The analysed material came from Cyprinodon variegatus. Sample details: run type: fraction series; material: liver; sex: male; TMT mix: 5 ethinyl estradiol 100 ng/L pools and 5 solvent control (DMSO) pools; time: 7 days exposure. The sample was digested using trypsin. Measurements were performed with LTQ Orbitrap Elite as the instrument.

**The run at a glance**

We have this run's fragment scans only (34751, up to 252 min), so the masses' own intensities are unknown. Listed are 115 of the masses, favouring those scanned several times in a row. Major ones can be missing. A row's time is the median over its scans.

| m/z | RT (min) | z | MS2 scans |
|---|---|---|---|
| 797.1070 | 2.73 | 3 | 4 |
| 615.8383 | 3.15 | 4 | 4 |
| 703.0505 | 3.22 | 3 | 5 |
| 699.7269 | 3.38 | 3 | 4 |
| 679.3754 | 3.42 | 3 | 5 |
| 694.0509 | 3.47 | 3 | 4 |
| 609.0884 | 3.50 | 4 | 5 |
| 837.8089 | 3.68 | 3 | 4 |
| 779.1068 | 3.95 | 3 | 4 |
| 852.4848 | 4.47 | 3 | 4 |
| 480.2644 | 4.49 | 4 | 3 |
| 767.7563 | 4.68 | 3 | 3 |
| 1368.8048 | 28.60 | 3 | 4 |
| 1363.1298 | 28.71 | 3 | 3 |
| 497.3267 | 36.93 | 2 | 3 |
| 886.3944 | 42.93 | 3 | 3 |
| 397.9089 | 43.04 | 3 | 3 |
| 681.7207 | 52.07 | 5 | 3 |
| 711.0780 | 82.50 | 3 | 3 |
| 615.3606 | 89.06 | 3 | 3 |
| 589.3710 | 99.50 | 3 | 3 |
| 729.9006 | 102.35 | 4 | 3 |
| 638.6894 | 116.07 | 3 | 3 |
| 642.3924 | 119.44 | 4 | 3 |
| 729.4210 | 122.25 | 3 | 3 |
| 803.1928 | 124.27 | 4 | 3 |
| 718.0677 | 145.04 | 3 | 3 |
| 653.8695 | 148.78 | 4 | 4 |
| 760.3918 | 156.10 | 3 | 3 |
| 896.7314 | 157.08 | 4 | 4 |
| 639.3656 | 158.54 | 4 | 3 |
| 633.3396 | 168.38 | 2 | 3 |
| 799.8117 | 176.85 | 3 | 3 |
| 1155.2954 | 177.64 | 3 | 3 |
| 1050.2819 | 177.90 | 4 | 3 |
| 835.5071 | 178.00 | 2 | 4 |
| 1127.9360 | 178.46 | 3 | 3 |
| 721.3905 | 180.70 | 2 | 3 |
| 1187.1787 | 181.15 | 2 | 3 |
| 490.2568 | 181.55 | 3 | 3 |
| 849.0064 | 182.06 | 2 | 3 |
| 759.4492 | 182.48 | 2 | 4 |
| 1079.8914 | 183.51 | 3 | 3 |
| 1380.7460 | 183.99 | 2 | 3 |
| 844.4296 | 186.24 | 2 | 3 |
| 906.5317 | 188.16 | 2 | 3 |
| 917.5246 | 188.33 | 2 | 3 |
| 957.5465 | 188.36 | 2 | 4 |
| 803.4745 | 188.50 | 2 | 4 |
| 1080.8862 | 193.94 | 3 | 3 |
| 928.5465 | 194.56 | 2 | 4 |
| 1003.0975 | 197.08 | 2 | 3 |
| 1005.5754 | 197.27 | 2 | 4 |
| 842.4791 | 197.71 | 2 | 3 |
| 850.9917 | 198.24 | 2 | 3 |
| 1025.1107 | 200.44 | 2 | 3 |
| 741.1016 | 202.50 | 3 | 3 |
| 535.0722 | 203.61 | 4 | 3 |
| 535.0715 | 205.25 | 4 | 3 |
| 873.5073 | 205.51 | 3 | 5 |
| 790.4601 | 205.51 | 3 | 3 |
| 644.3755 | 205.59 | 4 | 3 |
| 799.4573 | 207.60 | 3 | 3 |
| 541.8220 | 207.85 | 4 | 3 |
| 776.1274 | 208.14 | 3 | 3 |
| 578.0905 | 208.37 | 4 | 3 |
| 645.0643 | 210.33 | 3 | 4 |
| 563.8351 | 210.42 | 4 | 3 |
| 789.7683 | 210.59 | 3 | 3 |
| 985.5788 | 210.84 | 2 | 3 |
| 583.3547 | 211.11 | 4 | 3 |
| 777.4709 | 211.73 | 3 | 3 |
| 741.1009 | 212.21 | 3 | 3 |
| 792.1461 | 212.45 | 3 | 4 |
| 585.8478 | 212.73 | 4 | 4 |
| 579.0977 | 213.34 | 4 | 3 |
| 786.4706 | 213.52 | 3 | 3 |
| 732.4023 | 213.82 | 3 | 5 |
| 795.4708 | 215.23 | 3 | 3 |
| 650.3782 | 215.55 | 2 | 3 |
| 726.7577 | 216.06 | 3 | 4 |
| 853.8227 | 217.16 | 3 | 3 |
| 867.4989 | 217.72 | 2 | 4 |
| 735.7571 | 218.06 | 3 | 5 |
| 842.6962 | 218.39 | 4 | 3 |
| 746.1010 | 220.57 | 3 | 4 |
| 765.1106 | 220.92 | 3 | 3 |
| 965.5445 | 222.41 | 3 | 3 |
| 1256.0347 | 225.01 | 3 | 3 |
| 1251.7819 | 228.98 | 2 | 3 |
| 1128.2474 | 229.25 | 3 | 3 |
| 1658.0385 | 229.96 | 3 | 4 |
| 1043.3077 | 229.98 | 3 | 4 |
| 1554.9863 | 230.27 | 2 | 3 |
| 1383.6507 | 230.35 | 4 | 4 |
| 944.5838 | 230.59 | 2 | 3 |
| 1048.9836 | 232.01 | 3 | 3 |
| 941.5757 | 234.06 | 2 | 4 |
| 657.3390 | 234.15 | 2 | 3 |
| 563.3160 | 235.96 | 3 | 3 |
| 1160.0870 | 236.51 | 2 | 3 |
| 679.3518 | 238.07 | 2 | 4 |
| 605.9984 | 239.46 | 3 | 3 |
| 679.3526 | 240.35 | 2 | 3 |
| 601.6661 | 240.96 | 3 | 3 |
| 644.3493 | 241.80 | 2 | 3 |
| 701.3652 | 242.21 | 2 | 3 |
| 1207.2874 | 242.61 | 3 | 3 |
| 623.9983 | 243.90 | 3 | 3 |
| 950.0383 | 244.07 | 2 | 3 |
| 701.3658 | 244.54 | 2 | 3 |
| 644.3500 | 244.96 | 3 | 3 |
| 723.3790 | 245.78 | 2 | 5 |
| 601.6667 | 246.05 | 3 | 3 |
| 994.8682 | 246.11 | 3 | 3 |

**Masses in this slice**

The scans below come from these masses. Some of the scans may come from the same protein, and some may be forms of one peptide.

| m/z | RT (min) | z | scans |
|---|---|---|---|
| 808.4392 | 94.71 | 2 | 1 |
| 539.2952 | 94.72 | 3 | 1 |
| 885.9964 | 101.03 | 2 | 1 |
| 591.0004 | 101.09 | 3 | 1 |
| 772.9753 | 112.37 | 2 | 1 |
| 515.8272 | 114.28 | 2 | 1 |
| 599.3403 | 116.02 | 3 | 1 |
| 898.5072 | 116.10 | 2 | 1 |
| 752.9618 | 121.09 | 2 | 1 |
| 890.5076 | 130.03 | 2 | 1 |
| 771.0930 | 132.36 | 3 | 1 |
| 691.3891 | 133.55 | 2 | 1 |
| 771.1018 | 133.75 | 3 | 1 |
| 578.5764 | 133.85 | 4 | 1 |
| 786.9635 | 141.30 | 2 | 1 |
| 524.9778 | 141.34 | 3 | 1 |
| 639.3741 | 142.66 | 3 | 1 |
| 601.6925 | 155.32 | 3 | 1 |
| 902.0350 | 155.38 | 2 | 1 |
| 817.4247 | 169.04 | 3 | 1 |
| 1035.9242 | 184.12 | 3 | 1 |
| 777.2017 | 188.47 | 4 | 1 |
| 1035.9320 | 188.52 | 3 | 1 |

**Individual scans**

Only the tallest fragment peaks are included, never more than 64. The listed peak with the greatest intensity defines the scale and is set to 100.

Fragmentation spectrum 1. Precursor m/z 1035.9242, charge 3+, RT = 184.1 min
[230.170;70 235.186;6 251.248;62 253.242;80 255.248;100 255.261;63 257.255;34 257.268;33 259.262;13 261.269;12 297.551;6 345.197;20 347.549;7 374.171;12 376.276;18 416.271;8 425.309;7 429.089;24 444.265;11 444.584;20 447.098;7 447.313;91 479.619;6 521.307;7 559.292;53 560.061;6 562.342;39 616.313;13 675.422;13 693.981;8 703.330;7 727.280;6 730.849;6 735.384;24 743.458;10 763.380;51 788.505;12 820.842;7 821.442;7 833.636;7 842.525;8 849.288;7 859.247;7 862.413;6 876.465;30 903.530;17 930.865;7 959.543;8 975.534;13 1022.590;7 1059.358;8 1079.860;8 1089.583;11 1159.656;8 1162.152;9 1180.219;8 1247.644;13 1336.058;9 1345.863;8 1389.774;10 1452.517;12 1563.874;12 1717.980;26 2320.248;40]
Leading candidate: [TMT6plex]-DVDGFLVGGASLK[TMT6plex]PEFIDIINAK[TMT6plex] (90%)
Peak assignments:
230.17,whole tag
345.20,b(1)
374.17,internal-PEF
376.28,y(1)
416.27,a(2)
444.27,b(2)
447.31,y(2)
559.29,b(3)
616.31,b(4)
735.38,a(5)
763.38,b(5)
876.47,b(6)
975.53,b(7)
1089.58,b(9)
1247.64,b(11)
1717.98,b(13)

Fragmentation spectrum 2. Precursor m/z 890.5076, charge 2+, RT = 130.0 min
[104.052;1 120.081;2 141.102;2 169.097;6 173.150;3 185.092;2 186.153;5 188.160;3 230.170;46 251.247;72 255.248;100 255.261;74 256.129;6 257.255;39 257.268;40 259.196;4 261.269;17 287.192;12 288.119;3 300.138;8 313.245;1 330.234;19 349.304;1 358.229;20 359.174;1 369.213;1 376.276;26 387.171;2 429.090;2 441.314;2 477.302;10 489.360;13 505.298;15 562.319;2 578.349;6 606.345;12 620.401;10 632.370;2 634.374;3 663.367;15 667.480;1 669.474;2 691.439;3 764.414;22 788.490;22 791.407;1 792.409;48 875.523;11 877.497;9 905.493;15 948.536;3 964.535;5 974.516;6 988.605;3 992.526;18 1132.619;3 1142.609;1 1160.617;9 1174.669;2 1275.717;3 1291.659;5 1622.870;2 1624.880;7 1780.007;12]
Leading candidate: [TMT6plex]-GAFTGEISPAMIK[TMT6plex] (99%)
Peak assignments:
104.05,M immonium
120.08,F immonium
230.17,whole tag
256.13,internal-SPA
259.20,a(1)
287.19,b(1)
288.12,internal-TGE
300.14,internal-PAM
330.23,a(2)
358.23,b(2)
369.21,internal-ISPA
376.28,y(1)
387.17,internal-SPAM
477.30,a(3)
489.36,y(2)
505.30,b(3)
578.35,a(4)
606.35,b(4)
620.40,y(3)
663.37,b(5)
691.44,y(4)
764.41,a(6)
788.49,y(5)
792.41,b(6)
875.52,y(6)
877.50,a(7)
905.49,b(7)
964.54,a(8)
974.52,b(8)-H2O
988.61,y(7)
992.53,b(8)
1132.62,a(10)
1142.61,b(10)-H2O
1160.62,b(10)
1174.67,y(9)
1275.72,y(10)
1291.66,b(11)
1780.01,parent

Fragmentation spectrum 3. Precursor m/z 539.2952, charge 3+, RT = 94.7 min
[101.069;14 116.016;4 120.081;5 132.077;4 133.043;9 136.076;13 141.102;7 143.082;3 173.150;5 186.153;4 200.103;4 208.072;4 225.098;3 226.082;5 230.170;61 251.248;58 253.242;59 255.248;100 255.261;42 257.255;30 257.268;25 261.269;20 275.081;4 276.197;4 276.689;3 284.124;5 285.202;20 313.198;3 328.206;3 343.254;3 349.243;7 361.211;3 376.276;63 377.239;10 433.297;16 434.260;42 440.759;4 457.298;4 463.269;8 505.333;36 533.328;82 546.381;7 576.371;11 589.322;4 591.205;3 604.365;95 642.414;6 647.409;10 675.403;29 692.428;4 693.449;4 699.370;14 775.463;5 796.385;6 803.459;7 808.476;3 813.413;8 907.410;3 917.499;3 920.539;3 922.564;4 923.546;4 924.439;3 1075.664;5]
Leading candidate: [TMT6plex]-FGVAAQNC[Carbamidomethyl]YK[TMT6plex] (99%)
Peak assignments:
101.07,Q immonium
120.08,F immonium
133.04,C(cam) immonium
136.08,Y immonium
143.08,internal-AA
200.10,internal-AQ
230.17,whole tag
275.08,internal-NC[Carbamidomethyl]
349.24,a(1)
376.28,y(1)
377.24,b(1)
434.26,b(2)
505.33,a(3)
533.33,b(3)
576.37,a(4)
604.37,b(4)
647.41,a(5)
675.40,b(5)
699.37,y(3)
775.46,a(6)
796.39,y(4)-NH3
803.46,b(6)
813.41,y(4)
917.50,b(7)
924.44,y(5)-NH3

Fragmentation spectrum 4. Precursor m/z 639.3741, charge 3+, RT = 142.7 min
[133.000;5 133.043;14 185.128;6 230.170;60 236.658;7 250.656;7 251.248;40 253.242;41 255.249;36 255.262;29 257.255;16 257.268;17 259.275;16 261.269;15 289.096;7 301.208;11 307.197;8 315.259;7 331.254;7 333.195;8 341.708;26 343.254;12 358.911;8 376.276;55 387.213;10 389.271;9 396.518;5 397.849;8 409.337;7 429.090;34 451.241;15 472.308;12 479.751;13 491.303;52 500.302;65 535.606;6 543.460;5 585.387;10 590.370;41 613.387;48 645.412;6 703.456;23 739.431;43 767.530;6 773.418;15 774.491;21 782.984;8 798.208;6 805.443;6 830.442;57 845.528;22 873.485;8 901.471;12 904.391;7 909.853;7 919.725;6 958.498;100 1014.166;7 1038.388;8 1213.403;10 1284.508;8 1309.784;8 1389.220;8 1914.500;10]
Leading candidate: [TMT6plex]-AAQLC[Carbamidomethyl]GAGLAALVDK[TMT6plex] (99%)
Peak assignments:
133.04,C(cam) immonium
185.13,internal-LA
230.17,whole tag
289.10,internal-C[Carbamidomethyl]GA
301.21,b(1)
376.28,y(1)
472.31,a(3)
491.30,y(2)
500.30,b(3)
590.37,y(3)
613.39,b(4)
703.46,y(4)
773.42,b(5)
774.49,y(5)
830.44,b(6)
845.53,y(6)
873.49,a(7)
901.47,b(7)
958.50,b(8)

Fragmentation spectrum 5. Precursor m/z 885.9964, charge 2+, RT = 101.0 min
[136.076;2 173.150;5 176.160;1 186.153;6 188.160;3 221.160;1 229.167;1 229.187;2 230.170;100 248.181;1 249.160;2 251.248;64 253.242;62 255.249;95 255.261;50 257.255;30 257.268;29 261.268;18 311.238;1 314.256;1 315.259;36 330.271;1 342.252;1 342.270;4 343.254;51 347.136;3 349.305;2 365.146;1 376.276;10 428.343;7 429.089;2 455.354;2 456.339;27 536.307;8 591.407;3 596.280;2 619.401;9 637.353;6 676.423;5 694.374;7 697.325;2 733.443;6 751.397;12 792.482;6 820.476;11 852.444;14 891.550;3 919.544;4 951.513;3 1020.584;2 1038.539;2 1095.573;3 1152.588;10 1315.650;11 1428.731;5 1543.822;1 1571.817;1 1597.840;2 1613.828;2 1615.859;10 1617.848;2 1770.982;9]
Leading candidate: [TMT6plex]-IIYGGSVTGGTC[Carbamidomethyl]K[TMT6plex] (99%)
Peak assignments:
136.08,Y immonium
230.17,whole tag
315.26,a(1)
343.25,b(1)
365.15,internal-YGGS
376.28,y(1)
428.34,a(2)
456.34,b(2)
536.31,y(2)
591.41,a(3)
619.40,b(3)
637.35,y(3)
676.42,b(4)
694.37,y(4)
733.44,b(5)
751.40,y(5)
792.48,a(6)
820.48,b(6)
852.44,y(6)
891.55,a(7)
919.54,b(7)
951.51,y(7)
1020.58,b(8)
1038.54,y(8)
1095.57,y(9)
1152.59,y(10)
1315.65,y(11)
1428.73,y(12)
1770.98,parent

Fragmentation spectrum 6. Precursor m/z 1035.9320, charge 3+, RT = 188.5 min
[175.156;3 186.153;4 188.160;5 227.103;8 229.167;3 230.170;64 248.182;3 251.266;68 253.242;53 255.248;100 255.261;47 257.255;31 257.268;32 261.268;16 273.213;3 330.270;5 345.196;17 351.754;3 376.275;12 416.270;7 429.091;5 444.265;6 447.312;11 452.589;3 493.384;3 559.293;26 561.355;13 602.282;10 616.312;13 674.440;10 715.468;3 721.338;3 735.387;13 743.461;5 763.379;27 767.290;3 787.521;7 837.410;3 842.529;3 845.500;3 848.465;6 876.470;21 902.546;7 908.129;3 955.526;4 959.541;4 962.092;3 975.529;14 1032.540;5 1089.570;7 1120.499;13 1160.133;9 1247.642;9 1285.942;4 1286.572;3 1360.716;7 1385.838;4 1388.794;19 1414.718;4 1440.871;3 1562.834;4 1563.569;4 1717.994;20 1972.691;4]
Same precursor as scan 1, but 4 min later. Recurring here: that scan's b(5), b(6), b(7), b(9), b(11), b(13), y(1) and y(2).
Leading candidate: [TMT6plex]-DVDGFLVGGASLK[TMT6plex]PEFIDIINAK[TMT6plex] (99%)
Peak assignments:
230.17,whole tag
345.20,b(1)
376.28,y(1)
416.27,a(2)
444.27,b(2)
447.31,y(2)
559.29,b(3)
561.36,y(3)
602.28,internal-PEFID
616.31,b(4)
674.44,y(4)
735.39,a(5)
763.38,b(5)
787.52,y(5)
848.47,a(6)
876.47,b(6)
902.55,y(6)
975.53,b(7)
1032.54,b(8)
1089.57,b(9)
1160.13,b(18)++
1247.64,b(11)
1360.72,b(12)
1388.79,y(10)
1717.99,b(13)

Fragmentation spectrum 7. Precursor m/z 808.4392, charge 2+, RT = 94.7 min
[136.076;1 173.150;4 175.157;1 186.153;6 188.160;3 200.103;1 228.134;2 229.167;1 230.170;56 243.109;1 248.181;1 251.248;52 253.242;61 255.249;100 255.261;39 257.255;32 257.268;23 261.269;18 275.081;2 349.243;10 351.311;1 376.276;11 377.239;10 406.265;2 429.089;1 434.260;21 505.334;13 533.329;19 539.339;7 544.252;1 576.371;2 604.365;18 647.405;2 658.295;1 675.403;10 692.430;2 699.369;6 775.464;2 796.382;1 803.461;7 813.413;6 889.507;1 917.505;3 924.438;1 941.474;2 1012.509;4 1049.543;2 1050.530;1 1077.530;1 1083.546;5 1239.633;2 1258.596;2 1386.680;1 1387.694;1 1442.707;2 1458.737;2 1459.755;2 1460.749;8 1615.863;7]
Same neutral mass as scan 3, in a different charge state and at about the same time. Shared peaks include that scan's b(3), b(4), b(5), b(6), b(7), y(1), y(3) and y(4).
Leading candidate: [TMT6plex]-FGVAAQNC[Carbamidomethyl]YK[TMT6plex] (99%)
Peak assignments:
136.08,Y immonium
228.13,internal-GVA
230.17,whole tag
349.24,a(1)
376.28,y(1)
377.24,b(1)
406.27,a(2)
434.26,b(2)
505.33,a(3)
533.33,b(3)
539.34,y(2)
576.37,a(4)
604.37,b(4)
647.41,a(5)
675.40,b(5)
699.37,y(3)
775.46,a(6)
796.38,y(4)-NH3
803.46,b(6)
813.41,y(4)
889.51,a(7)
917.51,b(7)
924.44,y(5)-NH3
941.47,y(5)
1012.51,y(6)
1049.54,a(8)
1077.53,b(8)
1083.55,y(7)
1239.63,y(9)
1615.86,parent

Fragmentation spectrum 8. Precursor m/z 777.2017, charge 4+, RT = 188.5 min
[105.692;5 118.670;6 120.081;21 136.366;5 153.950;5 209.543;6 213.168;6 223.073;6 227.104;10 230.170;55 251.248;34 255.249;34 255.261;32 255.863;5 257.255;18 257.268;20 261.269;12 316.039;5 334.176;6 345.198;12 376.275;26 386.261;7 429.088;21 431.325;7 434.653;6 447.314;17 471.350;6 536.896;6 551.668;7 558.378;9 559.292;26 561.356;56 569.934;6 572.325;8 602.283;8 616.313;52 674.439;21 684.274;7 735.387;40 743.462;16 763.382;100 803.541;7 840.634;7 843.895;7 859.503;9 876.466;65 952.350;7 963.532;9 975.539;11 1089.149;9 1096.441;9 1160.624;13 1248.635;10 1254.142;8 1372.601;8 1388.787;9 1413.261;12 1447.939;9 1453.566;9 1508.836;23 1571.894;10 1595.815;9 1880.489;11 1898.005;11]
Same neutral mass as scan 6, in a different charge state and at about the same time. Shared peaks include that scan's b(5), b(6), b(7), y(1), y(2), y(3), y(4) and y(10).
Leading candidate: [TMT6plex]-DVDGFLVGGASLK[TMT6plex]PEFIDIINAK[TMT6plex] (99%)
Peak assignments:
120.08,F immonium
227.10,internal-PE
230.17,whole tag
345.20,b(1)
376.28,y(1)
447.31,y(2)
471.35,internal-LK[TMT6plex]
558.38,internal-SLK[TMT6plex]
559.29,b(3)
561.36,y(3)
602.28,internal-PEFID
616.31,b(4)
674.44,y(4)
735.39,a(5)
763.38,b(5)
859.50,b(13)++
876.47,b(6)
963.53,b(15)-H2O++
975.54,b(7)
1160.62,b(10)
1388.79,y(10)

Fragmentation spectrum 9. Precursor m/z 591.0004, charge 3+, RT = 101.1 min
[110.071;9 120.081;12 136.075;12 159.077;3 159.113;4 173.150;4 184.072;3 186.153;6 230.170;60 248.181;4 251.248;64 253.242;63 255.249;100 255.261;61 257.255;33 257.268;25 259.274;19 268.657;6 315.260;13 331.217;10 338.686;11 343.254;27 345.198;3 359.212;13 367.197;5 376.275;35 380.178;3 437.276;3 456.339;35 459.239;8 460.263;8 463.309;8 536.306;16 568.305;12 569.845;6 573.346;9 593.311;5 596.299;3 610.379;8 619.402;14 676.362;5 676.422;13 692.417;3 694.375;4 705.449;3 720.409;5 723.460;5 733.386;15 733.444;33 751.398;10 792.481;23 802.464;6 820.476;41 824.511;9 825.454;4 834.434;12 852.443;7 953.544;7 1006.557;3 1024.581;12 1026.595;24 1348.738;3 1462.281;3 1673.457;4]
The same neutral mass as scan 5, in a different charge state and at about the same time. Recurring here: that scan's b(4), b(5), b(6), y(1), y(2), y(4), y(5) and y(6).
Leading candidate: [TMT6plex]-IIYGGSVTGGTC[Carbamidomethyl]K[TMT6plex] (99%)
Peak assignments:
136.08,Y immonium
230.17,whole tag
268.66,y(2)++
315.26,a(1)
338.69,y(4)-H2O++
343.25,b(1)
367.20,y(5)-H2O++
376.28,y(1)
456.34,b(2)
536.31,y(2)
619.40,b(3)
676.36,y(4)-H2O
676.42,b(4)
694.38,y(4)
705.45,a(5)
733.39,y(5)-H2O
733.44,b(5)
751.40,y(5)
792.48,a(6)
802.46,b(6)-H2O
820.48,b(6)
834.43,y(6)-H2O
852.44,y(6)

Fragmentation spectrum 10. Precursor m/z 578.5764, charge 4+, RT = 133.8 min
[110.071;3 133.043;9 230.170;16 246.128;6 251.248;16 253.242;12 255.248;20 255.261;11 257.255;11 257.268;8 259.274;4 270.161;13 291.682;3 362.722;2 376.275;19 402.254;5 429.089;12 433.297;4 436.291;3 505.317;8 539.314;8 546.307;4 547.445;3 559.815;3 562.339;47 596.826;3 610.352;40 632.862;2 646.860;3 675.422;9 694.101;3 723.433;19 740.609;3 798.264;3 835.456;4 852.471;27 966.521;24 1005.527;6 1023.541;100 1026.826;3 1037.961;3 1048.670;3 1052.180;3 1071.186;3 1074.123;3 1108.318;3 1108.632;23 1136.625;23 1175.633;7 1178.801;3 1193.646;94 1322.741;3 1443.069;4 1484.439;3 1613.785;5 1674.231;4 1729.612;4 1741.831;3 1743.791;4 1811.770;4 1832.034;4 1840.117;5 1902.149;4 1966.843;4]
Leading candidate: [TMT6plex]-TAHALENGLGVIAC[Carbamidomethyl]IGEK[TMT6plex] (99%)
Peak assignments:
110.07,H immonium
133.04,C(cam) immonium
230.17,whole tag
270.16,b(3)++
376.28,y(1)
402.25,b(2)
505.32,y(2)
539.31,b(3)
562.34,y(3)
610.35,b(4)
646.86,b(11)++
675.42,y(4)
723.43,b(5)
835.46,y(5)
852.47,b(6)
966.52,b(7)
1005.53,b(8)-H2O
1023.54,b(8)
1108.63,a(9)
1136.63,b(9)
1175.63,b(10)-H2O
1193.65,b(10)

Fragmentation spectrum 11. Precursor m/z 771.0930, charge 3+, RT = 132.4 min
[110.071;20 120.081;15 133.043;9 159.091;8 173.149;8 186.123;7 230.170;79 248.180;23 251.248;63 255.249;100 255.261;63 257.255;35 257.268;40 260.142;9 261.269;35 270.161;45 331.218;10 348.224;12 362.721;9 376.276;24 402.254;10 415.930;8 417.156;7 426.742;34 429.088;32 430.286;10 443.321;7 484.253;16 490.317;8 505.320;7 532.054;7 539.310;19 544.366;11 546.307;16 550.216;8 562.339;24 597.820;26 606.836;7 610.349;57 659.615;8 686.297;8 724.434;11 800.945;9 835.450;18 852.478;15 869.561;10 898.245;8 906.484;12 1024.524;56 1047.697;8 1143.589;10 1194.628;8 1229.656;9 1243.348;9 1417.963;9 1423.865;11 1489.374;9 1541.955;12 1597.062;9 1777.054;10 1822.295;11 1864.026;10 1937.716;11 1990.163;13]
Same neutral mass as scan 10, in a different charge state. Recurring here: scan 10's b(3), b(3)++, b(4), b(6), y(1), y(2), y(3) and y(5).
Leading candidate: [TMT6plex]-TAHALENGLGVIAC[Carbamidomethyl]IGEK[TMT6plex] (90%)
Peak assignments:
110.07,H immonium
133.04,C(cam) immonium
230.17,whole tag
270.16,b(3)++
331.22,b(1)
376.28,y(1)
402.25,b(2)
426.74,b(6)++
505.32,y(2)
539.31,b(3)
562.34,y(3)
610.35,b(4)
835.45,y(5)
852.48,b(6)
906.48,y(6)

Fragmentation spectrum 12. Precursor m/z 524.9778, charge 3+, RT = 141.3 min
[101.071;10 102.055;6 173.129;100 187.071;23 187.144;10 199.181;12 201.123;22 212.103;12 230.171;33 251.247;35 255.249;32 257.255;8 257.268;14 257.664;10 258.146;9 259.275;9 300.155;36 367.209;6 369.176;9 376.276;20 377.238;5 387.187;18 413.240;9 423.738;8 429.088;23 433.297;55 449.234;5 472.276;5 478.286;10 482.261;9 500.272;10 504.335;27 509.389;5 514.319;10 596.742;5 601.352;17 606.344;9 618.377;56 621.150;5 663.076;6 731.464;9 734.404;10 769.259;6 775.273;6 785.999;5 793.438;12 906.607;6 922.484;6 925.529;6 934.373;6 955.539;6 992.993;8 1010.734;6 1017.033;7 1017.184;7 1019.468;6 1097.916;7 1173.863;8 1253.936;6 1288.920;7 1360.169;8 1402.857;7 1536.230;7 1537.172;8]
Leading candidate: SLGELIQTLNAGK[TMT6plex] (99%)
Peak assignments:
101.07,Q immonium
102.06,E immonium
173.13,a(2)
187.07,internal-GE
201.12,b(2)
230.17,whole tag
258.15,b(3)
300.16,internal-LGE
369.18,b(4)-H2O
376.28,y(1)
387.19,b(4)
413.24,internal-LGEL
433.30,y(2)
472.28,y(7)-NH3++
482.26,b(5)-H2O
500.27,b(5)
504.34,y(3)
601.35,y(4)-NH3
618.38,y(4)
731.46,y(5)
955.54,b(9)

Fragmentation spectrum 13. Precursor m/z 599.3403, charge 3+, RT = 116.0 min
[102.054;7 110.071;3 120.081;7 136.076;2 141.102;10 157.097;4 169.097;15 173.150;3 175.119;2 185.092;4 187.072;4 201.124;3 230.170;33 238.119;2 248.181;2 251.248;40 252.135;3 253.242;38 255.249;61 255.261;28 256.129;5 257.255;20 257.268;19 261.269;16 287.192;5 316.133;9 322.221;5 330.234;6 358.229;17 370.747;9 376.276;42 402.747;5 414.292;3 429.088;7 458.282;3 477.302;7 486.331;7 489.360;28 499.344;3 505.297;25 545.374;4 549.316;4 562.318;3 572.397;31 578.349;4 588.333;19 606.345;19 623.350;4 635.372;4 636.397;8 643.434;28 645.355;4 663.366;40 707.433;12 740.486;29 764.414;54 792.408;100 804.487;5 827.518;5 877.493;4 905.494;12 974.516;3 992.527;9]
Against scan 2, this peptide measures about 16.00 Da heavier. Recurring here: scan 2's b(3), b(4), b(5), b(6), b(7), b(8), y(1) and y(2). Moved by the same mass: scan 2's y(3) to 636.40, y(4) to 707.43, y(5) to 804.49.
Leading candidate: [TMT6plex]-GAFTGEISPAM[Oxidation]IK[TMT6plex] (99%)
Peak assignments:
102.05,E immonium
120.08,F immonium
141.10,internal-PA-CO
157.10,internal-SP-CO
169.10,internal-PA
185.09,internal-SP
187.07,internal-GE
201.12,internal-IS
230.17,whole tag
238.12,internal-SPA-H2O
256.13,internal-SPA
287.19,b(1)
316.13,internal-PAM[Oxidation]
330.23,a(2)
358.23,b(2)
370.75,y(5)-CH4SO++
376.28,y(1)
402.75,y(5)++
477.30,a(3)
489.36,y(2)
505.30,b(3)
572.40,y(3)-CH4SO
578.35,a(4)
588.33,b(4)-H2O
606.35,b(4)
635.37,a(5)
636.40,y(3)
643.43,y(4)-CH4SO
645.36,b(5)-H2O
663.37,b(5)
707.43,y(4)
740.49,y(5)-CH4SO
764.41,a(6)
792.41,b(6)
804.49,y(5)
827.52,y(6)-CH4SO
877.49,a(7)
905.49,b(7)
974.52,b(8)-H2O
992.53,b(8)

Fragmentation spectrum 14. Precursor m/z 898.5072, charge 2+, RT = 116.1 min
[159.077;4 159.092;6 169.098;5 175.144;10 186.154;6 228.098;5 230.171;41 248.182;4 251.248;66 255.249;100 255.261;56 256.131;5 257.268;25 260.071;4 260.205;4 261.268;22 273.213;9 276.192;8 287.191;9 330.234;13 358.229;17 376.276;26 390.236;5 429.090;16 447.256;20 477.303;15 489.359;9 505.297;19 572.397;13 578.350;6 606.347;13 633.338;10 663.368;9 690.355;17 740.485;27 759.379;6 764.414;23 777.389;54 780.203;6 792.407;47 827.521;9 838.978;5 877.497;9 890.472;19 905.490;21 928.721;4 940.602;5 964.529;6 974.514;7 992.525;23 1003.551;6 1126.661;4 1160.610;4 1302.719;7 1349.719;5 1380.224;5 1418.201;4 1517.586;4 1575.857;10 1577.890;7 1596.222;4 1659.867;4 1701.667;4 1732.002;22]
Same neutral mass as scan 13, at another charge and at about the same time. Shared peaks include that scan's b(3), b(4), b(5), b(6), b(7), b(8), y(1) and y(2).
Leading candidate: [TMT6plex]-GAFTGEISPAM[Oxidation]IK[TMT6plex] (99%)
Peak assignments:
230.17,whole tag
256.13,internal-SPA
287.19,b(1)
330.23,a(2)
358.23,b(2)
376.28,y(1)
477.30,a(3)
489.36,y(2)
505.30,b(3)
572.40,y(3)-CH4SO
578.35,a(4)
606.35,b(4)
663.37,b(5)
740.49,y(5)-CH4SO
764.41,a(6)
792.41,b(6)
827.52,y(6)-CH4SO
877.50,a(7)
905.49,b(7)
940.60,y(7)-CH4SO
964.53,a(8)
974.51,b(8)-H2O
992.53,b(8)
1126.66,y(9)-CH4SO
1160.61,b(10)

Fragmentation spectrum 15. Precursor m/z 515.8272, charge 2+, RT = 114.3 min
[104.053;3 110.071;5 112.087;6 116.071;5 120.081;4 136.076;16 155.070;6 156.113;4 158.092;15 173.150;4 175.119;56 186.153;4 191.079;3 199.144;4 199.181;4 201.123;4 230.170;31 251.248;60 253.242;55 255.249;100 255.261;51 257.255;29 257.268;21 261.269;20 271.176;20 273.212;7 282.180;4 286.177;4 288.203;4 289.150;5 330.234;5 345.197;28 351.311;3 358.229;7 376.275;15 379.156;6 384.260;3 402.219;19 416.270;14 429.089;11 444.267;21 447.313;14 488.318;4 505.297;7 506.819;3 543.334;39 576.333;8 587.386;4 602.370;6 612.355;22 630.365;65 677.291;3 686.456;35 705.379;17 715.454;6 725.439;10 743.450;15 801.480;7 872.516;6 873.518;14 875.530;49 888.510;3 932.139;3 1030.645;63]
Leading candidate: [TMT6plex]-DVVSLLR (99%)
Peak assignments:
112.09,R-NH3 immonium
158.09,y(1)-NH3
175.12,y(1)
230.17,whole tag
271.18,y(2)-NH3
286.18,internal-VVS
288.20,y(2)
345.20,b(1)
384.26,y(3)-NH3
416.27,a(2)
444.27,b(2)
488.32,y(4)
506.82,parent-H2O++
543.33,b(3)
587.39,y(5)
602.37,a(4)
612.36,b(4)-H2O
630.37,b(4)
686.46,y(6)
715.45,a(5)
725.44,b(5)-H2O
743.45,b(5)
1030.65,parent

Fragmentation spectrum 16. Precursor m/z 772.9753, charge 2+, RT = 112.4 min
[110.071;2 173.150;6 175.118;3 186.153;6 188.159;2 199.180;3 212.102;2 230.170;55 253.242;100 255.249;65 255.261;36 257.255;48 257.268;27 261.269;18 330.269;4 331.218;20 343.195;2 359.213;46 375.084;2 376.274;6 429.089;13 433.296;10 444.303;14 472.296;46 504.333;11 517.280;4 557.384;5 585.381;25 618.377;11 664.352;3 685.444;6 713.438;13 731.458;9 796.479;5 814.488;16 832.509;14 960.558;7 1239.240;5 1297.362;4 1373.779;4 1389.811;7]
Compared with scan 12, the neutral mass is about 27.98 Da lighter. Shared peaks include scan 12's y(1), y(2), y(3), y(4) and y(5). Shifted by that mass: that scan's b(4) to 359.21 (b(1) here), b(5) to 472.30 (b(2) here).
Leading candidate: [TMT6plex]-ELIQTLNAGK[TMT6plex] (99%)
Peak assignments:
230.17,whole tag
331.22,a(1)
343.20,internal-IQT
359.21,b(1)
376.27,y(1)
433.30,y(2)
444.30,a(2)
472.30,b(2)
504.33,y(3)
557.38,a(3)
585.38,b(3)
618.38,y(4)
685.44,a(4)
713.44,b(4)
731.46,y(5)
796.48,b(5)-H2O
814.49,b(5)
832.51,y(6)
960.56,y(7)

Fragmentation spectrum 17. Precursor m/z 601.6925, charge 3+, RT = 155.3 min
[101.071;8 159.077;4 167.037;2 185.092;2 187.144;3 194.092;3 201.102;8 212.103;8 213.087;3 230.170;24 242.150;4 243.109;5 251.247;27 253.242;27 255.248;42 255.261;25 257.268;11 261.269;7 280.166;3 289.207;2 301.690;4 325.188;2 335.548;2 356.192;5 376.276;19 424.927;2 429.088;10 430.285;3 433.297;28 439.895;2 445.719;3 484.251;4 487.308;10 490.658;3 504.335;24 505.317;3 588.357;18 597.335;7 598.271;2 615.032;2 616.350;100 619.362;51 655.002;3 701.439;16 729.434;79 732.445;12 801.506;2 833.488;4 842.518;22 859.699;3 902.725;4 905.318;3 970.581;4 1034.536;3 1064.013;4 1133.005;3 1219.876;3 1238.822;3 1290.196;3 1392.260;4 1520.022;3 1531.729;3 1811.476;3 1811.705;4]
Relative to scan 12, this peptide measures about 230.14 Da heavier. Recurring here: scan 12's y(1), y(2) and y(3).
Leading candidate: [TMT6plex]-SLGELIQTLN[Deamidated]AGK[TMT6plex] (99%)
Peak assignments:
101.07,Q immonium
230.17,whole tag
242.15,internal-IQ
289.21,a(1)
376.28,y(1)
430.29,b(2)
433.30,y(2)
487.31,b(3)
504.34,y(3)
588.36,a(4)
616.35,b(4)
619.36,y(4)
701.44,a(5)
729.43,b(5)
732.45,y(5)
833.49,y(6)
842.52,b(6)
970.58,b(7)

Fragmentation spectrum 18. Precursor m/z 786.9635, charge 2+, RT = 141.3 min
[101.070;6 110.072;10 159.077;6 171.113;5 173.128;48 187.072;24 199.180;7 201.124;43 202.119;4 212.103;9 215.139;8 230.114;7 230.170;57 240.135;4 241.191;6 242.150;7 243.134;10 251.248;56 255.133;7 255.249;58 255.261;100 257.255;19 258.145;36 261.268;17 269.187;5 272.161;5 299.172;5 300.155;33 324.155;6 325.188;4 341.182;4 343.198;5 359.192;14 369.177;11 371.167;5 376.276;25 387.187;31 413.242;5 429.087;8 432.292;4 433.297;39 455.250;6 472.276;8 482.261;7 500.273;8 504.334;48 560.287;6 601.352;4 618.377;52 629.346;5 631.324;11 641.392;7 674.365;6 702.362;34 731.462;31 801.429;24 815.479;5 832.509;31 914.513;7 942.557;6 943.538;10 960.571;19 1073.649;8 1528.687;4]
Same neutral mass as scan 12, at another charge and at about the same time. Recurring here: scan 12's b(3), b(4), b(5), y(1), y(2), y(3), y(4) and y(5).
Leading candidate: SLGELIQTLNAGK[TMT6plex] (99%)
Peak assignments:
101.07,Q immonium
159.08,internal-GE-CO
171.11,internal-LG
173.13,a(2)
187.07,internal-GE
201.12,b(2)
202.12,internal-QT-CO
212.10,internal-QT-H2O
215.14,internal-TL
230.11,internal-QT
230.17,whole tag
240.14,b(3)-H2O
242.15,internal-IQ
243.13,internal-EL
258.15,b(3)
299.17,internal-LNA
300.16,internal-LGE
325.19,internal-IQT-H2O
343.20,internal-IQT
359.19,a(4)
369.18,b(4)-H2O
376.28,y(1)
387.19,b(4)
413.24,internal-LGEL
433.30,y(2)
472.28,y(7)-NH3++
482.26,b(5)-H2O
500.27,b(5)
504.33,y(3)
601.35,y(4)-NH3
618.38,y(4)
731.46,y(5)
815.48,y(6)-NH3
832.51,y(6)
942.56,y(7)-H2O
943.54,y(7)-NH3
960.57,y(7)
1073.65,y(8)

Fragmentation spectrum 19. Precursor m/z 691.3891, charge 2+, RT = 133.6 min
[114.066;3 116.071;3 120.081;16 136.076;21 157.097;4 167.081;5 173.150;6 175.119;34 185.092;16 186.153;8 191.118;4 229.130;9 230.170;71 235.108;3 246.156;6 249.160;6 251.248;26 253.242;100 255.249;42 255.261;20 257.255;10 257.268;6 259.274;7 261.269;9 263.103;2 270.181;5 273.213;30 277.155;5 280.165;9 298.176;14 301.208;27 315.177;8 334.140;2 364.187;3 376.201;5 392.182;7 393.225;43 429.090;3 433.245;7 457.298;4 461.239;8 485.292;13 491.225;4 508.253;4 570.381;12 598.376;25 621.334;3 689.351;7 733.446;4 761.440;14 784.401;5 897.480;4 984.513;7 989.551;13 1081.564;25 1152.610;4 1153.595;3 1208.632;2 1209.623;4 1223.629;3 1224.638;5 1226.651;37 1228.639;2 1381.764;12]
Leading candidate: [TMT6plex]-APSIYLDFAR (99%)
Peak assignments:
120.08,F immonium
136.08,Y immonium
175.12,y(1)
229.13,y(2)-NH3
230.17,whole tag
246.16,y(2)
273.21,a(1)
280.17,internal-PSI-H2O
298.18,internal-PSI
301.21,b(1)
334.14,internal-DFA
364.19,internal-SIY
376.20,y(3)-NH3
392.18,internal-YLD
393.23,y(3)
457.30,a(3)
461.24,internal-PSIY
485.29,b(3)
491.23,y(4)-NH3
508.25,y(4)
570.38,a(4)
598.38,b(4)
621.33,y(5)
689.35,internal-PSIYLD
733.45,a(5)
761.44,b(5)
784.40,y(6)
897.48,y(7)
984.51,y(8)
989.55,b(7)
1081.56,y(9)
1381.76,parent

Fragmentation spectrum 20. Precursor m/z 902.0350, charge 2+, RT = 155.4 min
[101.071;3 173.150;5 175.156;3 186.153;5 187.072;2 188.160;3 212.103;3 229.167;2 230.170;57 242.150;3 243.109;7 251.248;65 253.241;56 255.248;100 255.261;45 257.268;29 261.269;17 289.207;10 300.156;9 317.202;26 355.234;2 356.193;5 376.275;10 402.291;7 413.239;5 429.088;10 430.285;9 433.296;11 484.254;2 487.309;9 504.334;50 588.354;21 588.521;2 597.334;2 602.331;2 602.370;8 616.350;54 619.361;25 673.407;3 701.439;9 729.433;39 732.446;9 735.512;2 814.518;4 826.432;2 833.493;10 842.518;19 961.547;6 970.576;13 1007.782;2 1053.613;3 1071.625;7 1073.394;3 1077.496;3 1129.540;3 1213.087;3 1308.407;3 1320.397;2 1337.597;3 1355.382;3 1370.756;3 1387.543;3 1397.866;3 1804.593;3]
The same neutral mass as scan 17, in a different charge state and at about the same time. Shared peaks include scan 17's b(6), b(7), y(1), y(2), y(3), y(4), y(5) and y(6).
Leading candidate: [TMT6plex]-SLGELIQTLN[Deamidated]AGK[TMT6plex] (99%)
Peak assignments:
101.07,Q immonium
230.17,whole tag
289.21,a(1)
300.16,internal-LGE
317.20,b(1)
355.23,internal-LIQ
376.28,y(1)
402.29,a(2)
413.24,internal-LGEL
430.29,b(2)
433.30,y(2)
487.31,b(3)
504.33,y(3)
588.35,a(4)
602.33,y(4)-NH3
616.35,b(4)
619.36,y(4)
701.44,a(5)
729.43,b(5)
732.45,y(5)
814.52,a(6)
833.49,y(6)
842.52,b(6)
961.55,y(7)
970.58,b(7)
1053.61,b(8)-H2O
1071.63,b(8)

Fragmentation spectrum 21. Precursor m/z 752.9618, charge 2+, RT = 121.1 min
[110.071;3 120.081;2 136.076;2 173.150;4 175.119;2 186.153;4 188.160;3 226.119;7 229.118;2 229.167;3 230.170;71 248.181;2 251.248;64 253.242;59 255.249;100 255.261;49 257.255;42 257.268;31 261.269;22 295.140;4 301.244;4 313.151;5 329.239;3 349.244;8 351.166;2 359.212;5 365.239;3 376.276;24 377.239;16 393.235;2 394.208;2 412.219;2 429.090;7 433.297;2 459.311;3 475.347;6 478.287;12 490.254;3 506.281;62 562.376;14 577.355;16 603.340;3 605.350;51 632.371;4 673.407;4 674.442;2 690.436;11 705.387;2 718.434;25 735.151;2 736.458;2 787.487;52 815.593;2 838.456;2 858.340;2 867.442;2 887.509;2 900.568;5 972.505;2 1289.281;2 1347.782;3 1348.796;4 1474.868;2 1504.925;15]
Leading candidate: [TMT6plex]-FEVIPQSVK[TMT6plex] (99%)
Peak assignments:
120.08,F immonium
230.17,whole tag
295.14,internal-PQS-H2O
313.15,internal-PQS
349.24,a(1)
376.28,y(1)
377.24,b(1)
412.22,internal-PQSV
475.35,y(2)
478.29,a(2)
506.28,b(2)
562.38,y(3)
577.36,a(3)
605.35,b(3)
673.41,y(4)-NH3
690.44,y(4)
718.43,b(4)
787.49,y(5)
900.57,y(6)

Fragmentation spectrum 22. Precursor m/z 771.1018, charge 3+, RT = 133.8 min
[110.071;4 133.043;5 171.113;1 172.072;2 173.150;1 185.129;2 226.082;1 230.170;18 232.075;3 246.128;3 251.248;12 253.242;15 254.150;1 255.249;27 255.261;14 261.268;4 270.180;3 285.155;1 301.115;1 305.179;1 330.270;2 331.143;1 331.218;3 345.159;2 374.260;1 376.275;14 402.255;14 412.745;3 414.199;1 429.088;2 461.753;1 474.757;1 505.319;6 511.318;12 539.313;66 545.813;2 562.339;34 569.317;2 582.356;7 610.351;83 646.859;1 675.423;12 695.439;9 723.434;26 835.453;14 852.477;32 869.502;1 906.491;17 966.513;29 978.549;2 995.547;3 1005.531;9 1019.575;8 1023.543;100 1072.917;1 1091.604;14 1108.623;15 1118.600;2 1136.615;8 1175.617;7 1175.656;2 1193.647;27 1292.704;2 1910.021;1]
Same neutral mass as scan 10, in a different charge state and at about the same time. The peaks in common include that scan's b(9), b(10), b(11)++, y(1), y(2), y(3), y(4) and y(5).
Leading candidate: [TMT6plex]-TAHALENGLGVIAC[Carbamidomethyl]IGEK[TMT6plex] (99%)
Peak assignments:
110.07,H immonium
133.04,C(cam) immonium
171.11,internal-GL
172.07,internal-NG
185.13,internal-AL
230.17,whole tag
232.08,internal-AC[Carbamidomethyl]
270.18,internal-LGV
285.16,internal-NGL
301.12,internal-ENG
331.14,internal-C[Carbamidomethyl]IG
331.22,b(1)
345.16,internal-IAC[Carbamidomethyl]
374.26,a(2)
376.28,y(1)
402.26,b(2)
414.20,internal-LENG
474.76,b(7)-H2O++
505.32,y(2)
511.32,a(3)
539.31,b(3)
562.34,y(3)
582.36,a(4)
610.35,b(4)
646.86,b(11)++
675.42,y(4)
695.44,a(5)
723.43,b(5)
835.45,y(5)
852.48,b(6)
906.49,y(6)
966.51,b(7)
995.55,a(8)
1005.53,b(8)-H2O
1019.58,y(7)
1023.54,b(8)
1108.62,a(9)
1136.62,b(9)
1175.66,y(9)
1193.65,b(10)
1292.70,b(11)
1910.02,y(16)

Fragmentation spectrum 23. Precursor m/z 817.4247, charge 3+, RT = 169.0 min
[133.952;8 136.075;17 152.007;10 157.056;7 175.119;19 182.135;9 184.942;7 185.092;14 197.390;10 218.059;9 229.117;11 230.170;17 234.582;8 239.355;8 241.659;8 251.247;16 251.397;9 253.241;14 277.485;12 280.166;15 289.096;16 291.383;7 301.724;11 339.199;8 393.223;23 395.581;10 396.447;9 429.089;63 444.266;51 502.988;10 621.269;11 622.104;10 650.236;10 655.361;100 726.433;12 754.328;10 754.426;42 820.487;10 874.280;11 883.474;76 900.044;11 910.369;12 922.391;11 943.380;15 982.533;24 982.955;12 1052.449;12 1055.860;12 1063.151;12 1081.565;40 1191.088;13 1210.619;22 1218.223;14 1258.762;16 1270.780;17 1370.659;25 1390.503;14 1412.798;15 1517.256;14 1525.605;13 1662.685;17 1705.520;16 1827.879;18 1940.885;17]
Against scan 19, this peptide measures about 1068.49 Da heavier. The peaks in common include scan 19's y(1), y(3) and y(9).
Leading candidate: [TMT6plex]-VDPNVEVVC[Carbamidomethyl]GAPSIYLDFAR (90%)
Peak assignments:
136.08,Y immonium
175.12,y(1)
230.17,whole tag
289.10,internal-C[Carbamidomethyl]GA
393.22,y(3)
444.27,b(2)
655.36,b(4)
726.43,a(5)
754.43,b(5)
883.47,b(6)
982.53,b(7)
1081.57,y(9)

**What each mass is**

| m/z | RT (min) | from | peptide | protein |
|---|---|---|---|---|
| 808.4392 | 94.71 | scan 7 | [TMT6plex]-FGVAAQNC[Carbamidomethyl]YK[TMT6plex] | Triosephosphate isomerase (A0A3Q2DJX4) |
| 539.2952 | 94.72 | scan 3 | [TMT6plex]-FGVAAQNC[Carbamidomethyl]YK[TMT6plex] | Triosephosphate isomerase (A0A3Q2DJX4) |
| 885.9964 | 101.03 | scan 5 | [TMT6plex]-IIYGGSVTGGTC[Carbamidomethyl]K[TMT6plex] | Triosephosphate isomerase (A0A3Q2DJX4) |
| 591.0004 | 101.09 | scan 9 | [TMT6plex]-IIYGGSVTGGTC[Carbamidomethyl]K[TMT6plex] | Triosephosphate isomerase (A0A3Q2DJX4) |
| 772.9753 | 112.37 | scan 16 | [TMT6plex]-ELIQTLNAGK[TMT6plex] | Triosephosphate isomerase (A0A3Q2DJX4) |
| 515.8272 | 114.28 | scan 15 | [TMT6plex]-DVVSLLR | Hexokinase-2 (A0A3Q2DMI9) |
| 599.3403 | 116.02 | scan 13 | [TMT6plex]-GAFTGEISPAM[Oxidation]IK[TMT6plex] | Triosephosphate isomerase (A0A3Q2DJX4) |
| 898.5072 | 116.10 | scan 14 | [TMT6plex]-GAFTGEISPAM[Oxidation]IK[TMT6plex] | Triosephosphate isomerase (A0A3Q2DJX4) |
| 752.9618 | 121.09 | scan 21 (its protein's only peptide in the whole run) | [TMT6plex]-FEVIPQSVK[TMT6plex] | Transmembrane 9 superfamily member (A0A3Q2CUG3) (rests on one peptide) |
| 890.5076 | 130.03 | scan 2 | [TMT6plex]-GAFTGEISPAMIK[TMT6plex] | Triosephosphate isomerase (A0A3Q2DJX4) |
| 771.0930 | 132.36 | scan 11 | [TMT6plex]-TAHALENGLGVIAC[Carbamidomethyl]IGEK[TMT6plex] | Triosephosphate isomerase (A0A3Q2DJX4) |
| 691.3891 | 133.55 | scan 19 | [TMT6plex]-APSIYLDFAR | Triosephosphate isomerase (A0A3Q2DJX4) |
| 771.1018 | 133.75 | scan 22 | [TMT6plex]-TAHALENGLGVIAC[Carbamidomethyl]IGEK[TMT6plex] | Triosephosphate isomerase (A0A3Q2DJX4) |
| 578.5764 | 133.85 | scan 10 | [TMT6plex]-TAHALENGLGVIAC[Carbamidomethyl]IGEK[TMT6plex] | Triosephosphate isomerase (A0A3Q2DJX4) |
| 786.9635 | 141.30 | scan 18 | SLGELIQTLNAGK[TMT6plex] | Triosephosphate isomerase (A0A3Q2DJX4) |
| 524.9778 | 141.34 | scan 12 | SLGELIQTLNAGK[TMT6plex] | Triosephosphate isomerase (A0A3Q2DJX4) |
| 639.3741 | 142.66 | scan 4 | [TMT6plex]-AAQLC[Carbamidomethyl]GAGLAALVDK[TMT6plex] | Hexokinase-2 (A0A3Q2DMI9) |
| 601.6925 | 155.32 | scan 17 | [TMT6plex]-SLGELIQTLN[Deamidated]AGK[TMT6plex] | Triosephosphate isomerase (A0A3Q2DJX4) |
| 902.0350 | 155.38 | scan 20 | [TMT6plex]-SLGELIQTLN[Deamidated]AGK[TMT6plex] | Triosephosphate isomerase (A0A3Q2DJX4) |
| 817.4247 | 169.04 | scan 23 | [TMT6plex]-VDPNVEVVC[Carbamidomethyl]GAPSIYLDFAR | Triosephosphate isomerase (A0A3Q2DJX4) |
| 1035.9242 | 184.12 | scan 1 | [TMT6plex]-DVDGFLVGGASLK[TMT6plex]PEFIDIINAK[TMT6plex] | Triosephosphate isomerase (A0A3Q2DJX4) |
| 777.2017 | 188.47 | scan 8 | [TMT6plex]-DVDGFLVGGASLK[TMT6plex]PEFIDIINAK[TMT6plex] | Triosephosphate isomerase (A0A3Q2DJX4) |
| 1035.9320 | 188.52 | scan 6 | [TMT6plex]-DVDGFLVGGASLK[TMT6plex]PEFIDIINAK[TMT6plex] | Triosephosphate isomerase (A0A3Q2DJX4) |

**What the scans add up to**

- Scans 1, 2, 3, 5, 6, 7, 8, 9, 10, 11, 12, 13, 14, 16, 17, 18, 19, 20, 22 and 23: 9 peptides of Triosephosphate isomerase (A0A3Q2DJX4). These scans cover residues 19-51, 58-67, 71-83, 112-129, 205-217 and 224-246 of its 247 residues.
- Scans 4 and 15: 2 peptides of Hexokinase-2 (A0A3Q2DMI9). These scans cover residues 179-185 and 825-839 of its 912 residues.